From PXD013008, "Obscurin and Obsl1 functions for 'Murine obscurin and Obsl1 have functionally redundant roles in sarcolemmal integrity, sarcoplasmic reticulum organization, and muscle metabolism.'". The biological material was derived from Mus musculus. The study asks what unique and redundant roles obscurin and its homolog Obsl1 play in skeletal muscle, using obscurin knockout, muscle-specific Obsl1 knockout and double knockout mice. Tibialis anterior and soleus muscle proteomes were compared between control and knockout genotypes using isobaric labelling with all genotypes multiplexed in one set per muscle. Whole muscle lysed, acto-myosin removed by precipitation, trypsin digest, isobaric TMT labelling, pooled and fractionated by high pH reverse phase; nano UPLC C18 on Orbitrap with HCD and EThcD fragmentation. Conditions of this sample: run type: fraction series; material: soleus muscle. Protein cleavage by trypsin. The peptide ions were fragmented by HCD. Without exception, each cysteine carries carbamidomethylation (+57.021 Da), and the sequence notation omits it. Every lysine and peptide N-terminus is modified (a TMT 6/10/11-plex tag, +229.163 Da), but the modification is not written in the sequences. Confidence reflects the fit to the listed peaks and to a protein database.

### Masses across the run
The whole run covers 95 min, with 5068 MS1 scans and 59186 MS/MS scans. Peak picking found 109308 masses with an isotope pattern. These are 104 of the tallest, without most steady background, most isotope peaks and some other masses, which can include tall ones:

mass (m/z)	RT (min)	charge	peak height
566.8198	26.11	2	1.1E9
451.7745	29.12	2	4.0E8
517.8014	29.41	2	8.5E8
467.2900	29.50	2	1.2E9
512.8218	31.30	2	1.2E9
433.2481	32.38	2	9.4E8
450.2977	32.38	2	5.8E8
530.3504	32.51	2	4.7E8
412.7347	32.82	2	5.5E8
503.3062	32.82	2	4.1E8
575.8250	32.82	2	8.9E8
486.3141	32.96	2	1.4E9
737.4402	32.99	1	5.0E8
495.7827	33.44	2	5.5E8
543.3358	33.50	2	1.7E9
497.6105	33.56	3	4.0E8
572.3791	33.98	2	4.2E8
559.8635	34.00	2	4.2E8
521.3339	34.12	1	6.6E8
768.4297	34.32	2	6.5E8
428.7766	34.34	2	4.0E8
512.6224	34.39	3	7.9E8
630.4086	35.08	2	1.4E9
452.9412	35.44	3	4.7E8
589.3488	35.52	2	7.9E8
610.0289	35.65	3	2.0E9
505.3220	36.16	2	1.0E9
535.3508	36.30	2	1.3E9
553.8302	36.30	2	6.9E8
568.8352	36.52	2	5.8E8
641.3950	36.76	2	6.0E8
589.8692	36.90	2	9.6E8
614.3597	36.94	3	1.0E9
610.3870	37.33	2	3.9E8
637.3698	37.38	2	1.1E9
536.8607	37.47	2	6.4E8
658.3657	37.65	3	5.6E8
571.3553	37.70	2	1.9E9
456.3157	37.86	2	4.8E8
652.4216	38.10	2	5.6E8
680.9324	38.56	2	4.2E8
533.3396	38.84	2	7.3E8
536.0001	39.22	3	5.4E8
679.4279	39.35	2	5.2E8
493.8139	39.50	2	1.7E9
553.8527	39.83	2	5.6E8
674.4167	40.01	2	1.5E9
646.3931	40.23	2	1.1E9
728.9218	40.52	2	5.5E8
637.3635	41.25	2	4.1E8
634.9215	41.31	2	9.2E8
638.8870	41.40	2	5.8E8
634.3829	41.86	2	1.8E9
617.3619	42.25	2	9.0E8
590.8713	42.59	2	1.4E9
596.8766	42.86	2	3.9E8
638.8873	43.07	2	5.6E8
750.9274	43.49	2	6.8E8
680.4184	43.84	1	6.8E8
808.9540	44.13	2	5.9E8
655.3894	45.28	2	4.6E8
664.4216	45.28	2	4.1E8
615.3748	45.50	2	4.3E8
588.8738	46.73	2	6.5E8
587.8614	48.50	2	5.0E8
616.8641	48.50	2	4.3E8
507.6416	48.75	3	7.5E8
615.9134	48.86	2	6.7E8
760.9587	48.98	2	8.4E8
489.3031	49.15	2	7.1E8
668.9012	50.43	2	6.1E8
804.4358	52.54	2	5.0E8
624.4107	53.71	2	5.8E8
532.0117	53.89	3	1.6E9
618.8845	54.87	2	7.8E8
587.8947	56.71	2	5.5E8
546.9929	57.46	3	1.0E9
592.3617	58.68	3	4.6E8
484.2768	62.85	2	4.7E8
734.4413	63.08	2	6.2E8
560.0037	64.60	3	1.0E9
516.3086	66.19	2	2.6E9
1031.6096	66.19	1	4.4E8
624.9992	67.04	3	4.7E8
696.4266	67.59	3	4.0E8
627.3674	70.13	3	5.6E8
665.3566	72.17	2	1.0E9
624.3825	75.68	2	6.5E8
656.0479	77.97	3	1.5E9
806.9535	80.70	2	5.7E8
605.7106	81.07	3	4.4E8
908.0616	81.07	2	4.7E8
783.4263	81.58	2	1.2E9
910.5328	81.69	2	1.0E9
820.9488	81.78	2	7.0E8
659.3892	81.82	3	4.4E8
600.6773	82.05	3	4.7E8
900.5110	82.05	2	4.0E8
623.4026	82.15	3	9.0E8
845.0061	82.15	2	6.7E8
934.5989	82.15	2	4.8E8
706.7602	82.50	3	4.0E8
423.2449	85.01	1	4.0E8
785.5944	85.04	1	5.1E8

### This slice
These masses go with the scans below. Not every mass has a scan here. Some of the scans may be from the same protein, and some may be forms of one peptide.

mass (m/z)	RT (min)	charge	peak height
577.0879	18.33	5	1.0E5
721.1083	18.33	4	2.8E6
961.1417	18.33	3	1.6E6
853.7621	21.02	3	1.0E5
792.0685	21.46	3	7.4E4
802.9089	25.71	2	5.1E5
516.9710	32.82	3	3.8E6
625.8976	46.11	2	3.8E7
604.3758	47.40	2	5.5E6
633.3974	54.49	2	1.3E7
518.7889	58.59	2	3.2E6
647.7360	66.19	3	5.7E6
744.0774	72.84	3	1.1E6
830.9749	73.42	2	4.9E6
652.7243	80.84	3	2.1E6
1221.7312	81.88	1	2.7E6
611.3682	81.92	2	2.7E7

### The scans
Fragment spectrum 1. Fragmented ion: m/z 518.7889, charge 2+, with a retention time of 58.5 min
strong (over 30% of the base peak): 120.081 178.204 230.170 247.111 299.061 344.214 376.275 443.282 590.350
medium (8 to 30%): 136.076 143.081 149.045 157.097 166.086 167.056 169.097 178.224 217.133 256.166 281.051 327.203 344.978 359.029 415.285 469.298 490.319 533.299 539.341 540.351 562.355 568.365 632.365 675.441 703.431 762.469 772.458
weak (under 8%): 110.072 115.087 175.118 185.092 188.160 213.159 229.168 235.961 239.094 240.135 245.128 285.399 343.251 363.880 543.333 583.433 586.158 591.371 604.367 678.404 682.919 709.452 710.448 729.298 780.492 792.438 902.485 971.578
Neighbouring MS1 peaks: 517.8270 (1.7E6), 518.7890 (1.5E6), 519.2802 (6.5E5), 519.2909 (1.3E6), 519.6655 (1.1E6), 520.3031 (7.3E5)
Identified fragments:
- 247.111: y_2+
- 344.214: b_1+
- 443.282: b_2+
- 590.350: b_3+
- 703.431: b_4+
- 772.458: b_5-H2O+
- 415.285: a_2+
- 562.355: a_3+
- 675.441: a_4+
- 157.097: int. SP-CO
- 185.092: int. SP
- 120.081: immonium F
- 230.170: whole tag
Best match: NVFLSPM (90%)
Source protein: Serpin B6 (Serpinb6, Q60854)

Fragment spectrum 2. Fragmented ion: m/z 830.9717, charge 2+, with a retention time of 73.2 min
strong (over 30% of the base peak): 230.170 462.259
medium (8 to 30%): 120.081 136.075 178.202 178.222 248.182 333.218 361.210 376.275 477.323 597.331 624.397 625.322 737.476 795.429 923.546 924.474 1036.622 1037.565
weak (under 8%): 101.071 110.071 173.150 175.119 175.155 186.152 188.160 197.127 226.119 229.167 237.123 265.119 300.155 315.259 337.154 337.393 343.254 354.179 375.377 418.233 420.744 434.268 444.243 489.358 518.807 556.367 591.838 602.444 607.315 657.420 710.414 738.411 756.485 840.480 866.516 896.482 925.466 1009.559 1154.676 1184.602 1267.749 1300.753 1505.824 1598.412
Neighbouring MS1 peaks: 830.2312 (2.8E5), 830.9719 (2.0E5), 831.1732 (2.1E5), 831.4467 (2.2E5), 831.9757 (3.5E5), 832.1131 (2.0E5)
Identified fragments:
- 376.275: y_1+
- 477.323: y_2+
- 624.397: y_3+
- 737.476: y_4+
- 866.516: y_5+
- 923.546: y_6+
- 1036.622: y_7+
- 518.807: y_7++
- 1300.753: y_9+
- 361.210: b_1+
- 462.259: b_2+
- 625.322: b_3+
- 738.411: b_4+
- 795.429: b_5+
- 924.474: b_6+
- 1037.565: b_7+
- 1184.602: b_8+
- 591.838: y_8-NH3++
- 444.243: b_2-H2O+
- 607.315: b_3-H2O+
- 333.218: a_1+
- 434.268: a_2+
- 597.331: a_3+
- 710.414: a_4+
- 1009.559: a_7+
- 237.123: int. TY-CO
- 265.119: int. TY
- 300.155: int. IGE
- 120.081: immonium F
- 136.075: immonium Y
- 230.170: whole tag
Best match: MTYIGEIFTK (99%)
Source protein: Serpin B6 (Serpinb6, Q60854)

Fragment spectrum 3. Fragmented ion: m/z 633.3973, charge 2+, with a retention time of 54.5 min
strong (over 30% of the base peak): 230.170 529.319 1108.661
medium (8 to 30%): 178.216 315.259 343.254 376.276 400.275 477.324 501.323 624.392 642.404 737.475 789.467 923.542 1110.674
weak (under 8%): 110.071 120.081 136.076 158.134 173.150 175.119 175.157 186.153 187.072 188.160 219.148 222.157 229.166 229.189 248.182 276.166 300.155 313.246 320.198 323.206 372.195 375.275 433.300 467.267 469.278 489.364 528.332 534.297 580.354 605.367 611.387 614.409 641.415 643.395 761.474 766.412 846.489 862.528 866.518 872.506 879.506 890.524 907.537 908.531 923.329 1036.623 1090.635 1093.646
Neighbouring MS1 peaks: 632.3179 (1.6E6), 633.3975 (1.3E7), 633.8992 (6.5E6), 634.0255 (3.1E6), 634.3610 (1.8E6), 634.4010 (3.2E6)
Compared with scan 2, this peptide measures about 395.15 Da lighter. The peaks in common include that scan's y_1+, y_2+, y_3+, y_4+, y_5+ and y_6+. Shifted by that mass: that scan's b_4+ to 343.254 (b_1+ here), b_5+ to 400.275 (b_2+ here), b_6+ to 529.319 (b_3+ here), b_7+ to 642.404 (b_4+ here), b_8+ to 789.467 (b_5+ here).
Identified fragments:
- 376.276: y_1+
- 477.324: y_2+
- 624.392: y_3+
- 737.475: y_4+
- 866.518: y_5+
- 923.542: y_6+
- 343.254: b_1+
- 400.275: b_2+
- 529.319: b_3+
- 642.404: b_4+
- 789.467: b_5+
- 890.524: b_6+
- 872.506: b_6-H2O+
- 315.259: a_1+
- 501.323: a_3+
- 614.409: a_4+
- 761.474: a_5+
- 862.528: a_6+
- 187.072: int. GE
- 300.155: int. GEI
- 120.081: immonium F
- 230.170: whole tag
Best match: IGEIFTK (98%)
Source protein: Serpin B6 (Serpinb6, Q60854) (or a close relative)

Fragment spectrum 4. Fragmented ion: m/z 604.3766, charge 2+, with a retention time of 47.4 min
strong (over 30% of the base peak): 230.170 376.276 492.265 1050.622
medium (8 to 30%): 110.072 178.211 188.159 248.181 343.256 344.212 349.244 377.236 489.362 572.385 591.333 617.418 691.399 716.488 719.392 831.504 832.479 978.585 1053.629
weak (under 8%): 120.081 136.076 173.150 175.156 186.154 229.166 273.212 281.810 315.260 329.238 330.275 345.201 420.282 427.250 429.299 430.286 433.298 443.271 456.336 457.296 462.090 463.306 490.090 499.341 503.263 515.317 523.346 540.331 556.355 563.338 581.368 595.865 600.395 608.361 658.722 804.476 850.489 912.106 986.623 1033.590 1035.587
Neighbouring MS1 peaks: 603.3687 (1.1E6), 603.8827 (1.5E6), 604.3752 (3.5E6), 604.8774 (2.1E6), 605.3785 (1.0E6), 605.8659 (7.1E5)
Identified fragments:
- 376.276: y_1+
- 617.418: y_4+
- 716.488: y_5+
- 831.504: y_6+
- 377.236: b_1+
- 492.265: b_2+
- 591.333: b_3+
- 832.479: b_6+
- 429.299: y_2-H2O+
- 430.286: y_2-NH3+
- 600.395: y_4-NH3+
- 349.244: a_1+
- 563.338: a_3+
- 804.476: a_6+
- 595.865: prec-NH3++
- 120.081: immonium F
- 230.170: whole tag
Best match: FDVVAAK (85%)
Source protein: Nebulin (Neb, A0A571BF58)

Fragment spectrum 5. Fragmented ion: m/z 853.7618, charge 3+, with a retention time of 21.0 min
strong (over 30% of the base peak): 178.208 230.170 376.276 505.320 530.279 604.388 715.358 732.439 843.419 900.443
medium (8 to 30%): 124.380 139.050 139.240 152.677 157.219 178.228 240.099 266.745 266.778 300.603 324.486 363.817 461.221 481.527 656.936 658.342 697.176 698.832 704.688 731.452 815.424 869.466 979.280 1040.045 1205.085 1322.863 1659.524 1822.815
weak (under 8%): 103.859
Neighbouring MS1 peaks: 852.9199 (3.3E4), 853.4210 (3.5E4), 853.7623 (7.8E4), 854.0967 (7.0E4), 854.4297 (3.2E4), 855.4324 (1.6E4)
Identified fragments:
- 376.276: y_1+
- 505.320: y_2+
- 604.388: y_3+
- 732.439: y_5+
- 530.279: b_3+
- 658.342: b_4+
- 715.358: b_5+
- 843.419: b_6+
- 900.443: b_7+
- 815.424: a_6+
- 230.170: whole tag
Best match: GQDQGQGPSQESAAEQGAVEK (90%)
Source protein: Synaptophysin-like protein 2 (Sypl2, O89104)

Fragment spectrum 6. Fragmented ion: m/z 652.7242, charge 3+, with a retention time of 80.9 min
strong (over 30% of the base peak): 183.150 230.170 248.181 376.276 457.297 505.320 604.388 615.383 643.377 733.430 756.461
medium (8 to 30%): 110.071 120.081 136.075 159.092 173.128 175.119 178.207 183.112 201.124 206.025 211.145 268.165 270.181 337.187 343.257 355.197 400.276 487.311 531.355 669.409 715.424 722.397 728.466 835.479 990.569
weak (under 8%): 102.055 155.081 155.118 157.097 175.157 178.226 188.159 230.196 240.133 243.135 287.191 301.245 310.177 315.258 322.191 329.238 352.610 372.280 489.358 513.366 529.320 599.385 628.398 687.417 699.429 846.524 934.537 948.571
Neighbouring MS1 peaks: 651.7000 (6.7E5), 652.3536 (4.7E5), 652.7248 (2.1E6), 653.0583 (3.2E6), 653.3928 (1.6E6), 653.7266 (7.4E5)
Identified fragments:
- 376.276: y_1+
- 505.320: y_2+
- 604.388: y_3+
- 733.430: y_4+
- 990.569: y_7+
- 287.191: b_1+
- 400.276: b_2+
- 457.297: b_3+
- 643.377: b_4+
- 756.461: b_5+
- 487.311: y_2-H2O+
- 715.424: y_4-H2O+
- 372.280: a_2+
- 615.383: a_4+
- 728.466: a_5+
- 173.128: int. SL-CO
- 183.112: int. SL-H2O
- 183.150: int. IP-CO
- 201.124: int. SL
- 211.145: int. IP
- 243.135: int. LE
- 268.165: int. PIG
- 355.197: int. PIGS
- 102.055: immonium E
- 159.092: immonium W
- 230.170: whole tag
Best match: GIGWIPIGSLEVEK (99%)
Source protein: Nebulin (Neb, A0A571BF58)

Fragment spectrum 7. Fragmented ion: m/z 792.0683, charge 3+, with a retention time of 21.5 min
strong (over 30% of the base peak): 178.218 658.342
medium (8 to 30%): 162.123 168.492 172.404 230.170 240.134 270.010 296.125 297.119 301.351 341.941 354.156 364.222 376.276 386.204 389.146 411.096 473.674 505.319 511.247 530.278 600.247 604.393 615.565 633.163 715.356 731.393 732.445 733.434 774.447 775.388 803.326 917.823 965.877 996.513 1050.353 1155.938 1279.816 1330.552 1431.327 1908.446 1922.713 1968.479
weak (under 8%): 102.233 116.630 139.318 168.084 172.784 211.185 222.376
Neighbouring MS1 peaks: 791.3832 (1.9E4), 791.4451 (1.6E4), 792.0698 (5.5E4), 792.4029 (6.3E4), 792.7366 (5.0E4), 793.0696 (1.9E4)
Relative to scan 5, this peptide measures about 185.08 Da lighter. Shared peaks include that scan's y_1+, y_2+, y_3+ and y_5+. Moved by the same mass: that scan's b_5+ to 530.278 (b_3+ here), b_6+ to 658.342 (b_4+ here), b_7+ to 715.356 (b_5+ here).
Identified fragments:
- 376.276: y_1+
- 505.319: y_2+
- 604.393: y_3+
- 732.445: y_5+
- 530.278: b_3+
- 658.342: b_4+
- 715.356: b_5+
- 230.170: whole tag
Best match: DQGQGPSQESAAEQGAVEK (90%)
Source protein: Synaptophysin-like protein 2 (Sypl2, O89104)

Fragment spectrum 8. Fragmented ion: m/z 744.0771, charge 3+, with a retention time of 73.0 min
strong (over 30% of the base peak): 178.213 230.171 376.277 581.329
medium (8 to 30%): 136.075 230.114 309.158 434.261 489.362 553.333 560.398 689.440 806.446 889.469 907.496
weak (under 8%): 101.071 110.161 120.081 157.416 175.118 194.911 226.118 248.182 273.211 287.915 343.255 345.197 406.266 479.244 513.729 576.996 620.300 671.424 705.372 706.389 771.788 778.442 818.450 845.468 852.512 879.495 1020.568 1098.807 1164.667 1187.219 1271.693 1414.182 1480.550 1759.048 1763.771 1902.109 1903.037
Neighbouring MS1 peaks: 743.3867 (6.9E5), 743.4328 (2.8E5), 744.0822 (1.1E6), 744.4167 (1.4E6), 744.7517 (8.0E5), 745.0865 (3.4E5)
Identified fragments:
- 376.277: y_1+
- 489.362: y_2+
- 560.398: y_3+
- 689.440: y_4+
- 852.512: y_5+
- 434.261: b_2+
- 581.329: b_3+
- 806.446: b_5+
- 907.496: b_6+
- 1020.568: b_7+
- 671.424: y_4-H2O+
- 889.469: b_6-H2O+
- 406.266: a_2+
- 553.333: a_3+
- 778.442: a_5+
- 879.495: a_6+
- 226.118: int. PQ
- 230.114: int. QT
- 101.071: immonium Q
- 120.081: immonium F
- 136.075: immonium Y
- 230.171: whole tag
Best match: GFFPQTITQEYEAIK (99%)
Source protein: Nebulin (Neb, A0A571BF58)

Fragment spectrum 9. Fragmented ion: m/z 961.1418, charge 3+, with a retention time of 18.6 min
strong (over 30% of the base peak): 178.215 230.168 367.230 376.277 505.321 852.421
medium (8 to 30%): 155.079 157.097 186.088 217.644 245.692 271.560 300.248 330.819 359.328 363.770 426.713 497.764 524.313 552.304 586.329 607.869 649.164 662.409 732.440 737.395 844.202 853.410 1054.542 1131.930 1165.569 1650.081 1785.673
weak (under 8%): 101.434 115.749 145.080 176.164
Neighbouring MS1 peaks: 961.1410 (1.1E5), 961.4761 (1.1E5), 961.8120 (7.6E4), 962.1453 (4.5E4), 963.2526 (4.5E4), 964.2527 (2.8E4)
Relative to scan 5, this peptide measures about 322.14 Da heavier. Shared peaks include that scan's y_1+, y_2+ and y_5+. Shifted by that mass: scan 5's b_3+ to 852.421 (b_6+ here), b_6+ to 1165.569 (b_9+ here).
Identified fragments:
- 376.277: y_1+
- 505.321: y_2+
- 732.440: y_5+
- 367.230: b_1+
- 552.304: b_3+
- 737.395: b_5+
- 852.421: b_6+
- 426.713: b_6++
- 1165.569: b_9+
- 524.313: a_3+
Best match: HGQGQDQGQGPSQESAAEQGAVEK (90%)
Source protein: Synaptophysin-like protein 2 (Sypl2, O89104)

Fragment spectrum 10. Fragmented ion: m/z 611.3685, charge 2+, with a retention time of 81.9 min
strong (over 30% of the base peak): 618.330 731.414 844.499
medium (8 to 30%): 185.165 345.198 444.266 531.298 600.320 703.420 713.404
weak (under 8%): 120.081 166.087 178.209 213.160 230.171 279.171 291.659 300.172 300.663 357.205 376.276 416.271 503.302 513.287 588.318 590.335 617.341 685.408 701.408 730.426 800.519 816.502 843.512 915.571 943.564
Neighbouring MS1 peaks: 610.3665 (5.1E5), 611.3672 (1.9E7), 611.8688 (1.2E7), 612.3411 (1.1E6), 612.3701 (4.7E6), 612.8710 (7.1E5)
Identified fragments:
- 166.087: y_1+
- 279.171: y_2+
- 345.198: b_1+
- 444.266: b_2+
- 531.298: b_3+
- 618.330: b_4+
- 731.414: b_5+
- 844.499: b_6+
- 943.564: b_7+
- 513.287: b_3-H2O+
- 600.320: b_4-H2O+
- 713.404: b_5-H2O+
- 416.271: a_2+
- 503.302: a_3+
- 590.335: a_4+
- 703.420: a_5+
- 816.502: a_6+
- 915.571: a_7+
- 185.165: int. IV-CO
- 213.160: int. IV
- 120.081: immonium F
- 230.171: whole tag
Best match: DVSSIIVLF (99%)
Source protein: Synaptophysin-like protein 2 (Sypl2, O89104)

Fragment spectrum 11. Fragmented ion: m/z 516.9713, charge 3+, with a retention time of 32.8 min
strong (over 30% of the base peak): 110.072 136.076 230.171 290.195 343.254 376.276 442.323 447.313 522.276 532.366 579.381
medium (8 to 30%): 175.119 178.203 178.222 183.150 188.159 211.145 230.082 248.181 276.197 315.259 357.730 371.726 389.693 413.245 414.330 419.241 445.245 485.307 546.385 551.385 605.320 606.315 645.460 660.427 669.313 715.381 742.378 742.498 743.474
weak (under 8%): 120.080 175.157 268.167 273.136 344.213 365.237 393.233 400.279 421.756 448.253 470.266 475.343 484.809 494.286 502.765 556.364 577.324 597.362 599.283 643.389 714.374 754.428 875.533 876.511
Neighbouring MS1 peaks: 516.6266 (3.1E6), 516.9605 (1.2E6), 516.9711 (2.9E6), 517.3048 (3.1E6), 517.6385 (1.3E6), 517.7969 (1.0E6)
Identified fragments:
- 376.276: y_1+
- 447.313: y_2+
- 546.385: y_3+
- 660.427: y_4+
- 343.254: b_1+
- 442.323: b_2+
- 579.381: b_3+
- 290.195: b_3++
- 371.726: b_4++
- 445.245: b_5++
- 315.259: a_1+
- 414.330: a_2+
- 551.385: a_3+
- 110.072: immonium H
- 136.076: immonium Y
- 230.171: whole tag
Best match: LVHYM(ox)NVAK (99%)
Source protein: Nebulin (Neb, A0A571BF58)

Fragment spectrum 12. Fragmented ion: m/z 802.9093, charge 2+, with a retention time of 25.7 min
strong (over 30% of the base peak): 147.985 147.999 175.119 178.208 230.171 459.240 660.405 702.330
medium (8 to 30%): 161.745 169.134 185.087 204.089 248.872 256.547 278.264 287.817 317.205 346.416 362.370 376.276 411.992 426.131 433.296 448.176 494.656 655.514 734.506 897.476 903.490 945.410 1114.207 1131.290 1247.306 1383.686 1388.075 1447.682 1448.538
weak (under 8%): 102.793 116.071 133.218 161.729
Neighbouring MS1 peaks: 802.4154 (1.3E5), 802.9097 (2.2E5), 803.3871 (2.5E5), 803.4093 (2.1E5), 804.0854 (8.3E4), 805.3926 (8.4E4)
Identified fragments:
- 175.119: y_1+
- 660.405: y_6+
- 903.490: y_8+
- 459.240: b_2+
- 702.330: b_4+
- 945.410: b_6+
- 230.171: whole tag
Best match: NDQDQDTITGLR (60%)
Source protein: Nebulin (Neb, A0A571BF58), if the peptide is right

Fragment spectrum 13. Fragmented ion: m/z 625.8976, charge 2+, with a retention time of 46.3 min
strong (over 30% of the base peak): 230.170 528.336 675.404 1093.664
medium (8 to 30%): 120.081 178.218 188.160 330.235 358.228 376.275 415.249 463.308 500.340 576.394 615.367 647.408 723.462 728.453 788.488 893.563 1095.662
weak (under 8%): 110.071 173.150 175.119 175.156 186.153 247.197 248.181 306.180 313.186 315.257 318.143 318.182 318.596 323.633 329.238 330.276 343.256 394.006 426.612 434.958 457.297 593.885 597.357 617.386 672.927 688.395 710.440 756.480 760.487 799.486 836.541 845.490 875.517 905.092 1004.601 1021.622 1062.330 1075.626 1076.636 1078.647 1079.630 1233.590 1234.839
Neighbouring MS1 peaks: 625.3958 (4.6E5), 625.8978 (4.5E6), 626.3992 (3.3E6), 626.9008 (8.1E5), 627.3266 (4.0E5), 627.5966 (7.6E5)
Identified fragments:
- 376.275: y_1+
- 463.308: y_2+
- 576.394: y_3+
- 723.462: y_4+
- 836.541: y_5+
- 893.563: y_6+
- 358.228: b_1+
- 415.249: b_2+
- 528.336: b_3+
- 675.404: b_4+
- 788.488: b_5+
- 875.517: b_6+
- 330.235: a_1+
- 500.340: a_3+
- 647.408: a_4+
- 760.487: a_5+
- 617.386: prec-NH3++
- 318.182: int. GLF
- 120.081: immonium F
- 230.170: whole tag
Best match: QGLFLSK (98%)
Source protein: Serpin B6 (Serpinb6, Q60854) (or a close relative)

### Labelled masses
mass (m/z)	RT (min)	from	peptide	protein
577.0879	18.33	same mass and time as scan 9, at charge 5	HGQGQDQGQGPSQESAAEQGAVEK	Sypl2
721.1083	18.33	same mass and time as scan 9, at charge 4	HGQGQDQGQGPSQESAAEQGAVEK	Sypl2
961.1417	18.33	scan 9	HGQGQDQGQGPSQESAAEQGAVEK	Sypl2
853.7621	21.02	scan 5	GQDQGQGPSQESAAEQGAVEK	Sypl2
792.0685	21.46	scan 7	DQGQGPSQESAAEQGAVEK	Sypl2
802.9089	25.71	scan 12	NDQDQDTITGLR (uncertain)	Neb, if the peptide is right
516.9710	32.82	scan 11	LVHYM(ox)NVAK	Neb
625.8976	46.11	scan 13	QGLFLSK	Serpinb6 (or a close relative)
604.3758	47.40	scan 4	FDVVAAK	Neb
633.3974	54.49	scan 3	IGEIFTK	Serpinb6 (or a close relative)
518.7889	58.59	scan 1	NVFLSPM	Serpinb6
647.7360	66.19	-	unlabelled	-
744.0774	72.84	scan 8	GFFPQTITQEYEAIK	Neb
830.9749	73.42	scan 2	MTYIGEIFTK	Serpinb6
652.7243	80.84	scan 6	GIGWIPIGSLEVEK	Neb
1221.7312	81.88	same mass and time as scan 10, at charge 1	DVSSIIVLF	Sypl2
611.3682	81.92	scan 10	DVSSIIVLF	Sypl2

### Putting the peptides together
- Scans 1, 2, 3 and 13: 4 peptides of Serpin B6 (Serpinb6, Q60854). These scans cover residues 26-32, 210-219 and 310-316 of its 378 residues. 2 of the peptides could also come from a close relative.
- Scans 4, 6, 8 and 11: 4 peptides of Nebulin (Neb, A0A571BF58). These scans cover residues 464-478, 1106-1114, 1139-1145 and 1441-1454 of its 7523 residues. Scan 12 may belong here too.
- Scans 5, 7, 9 and 10: 4 peptides of Synaptophysin-like protein 2 (Sypl2, O89104). These scans cover residues 72-80 and 240-263 of its 264 residues.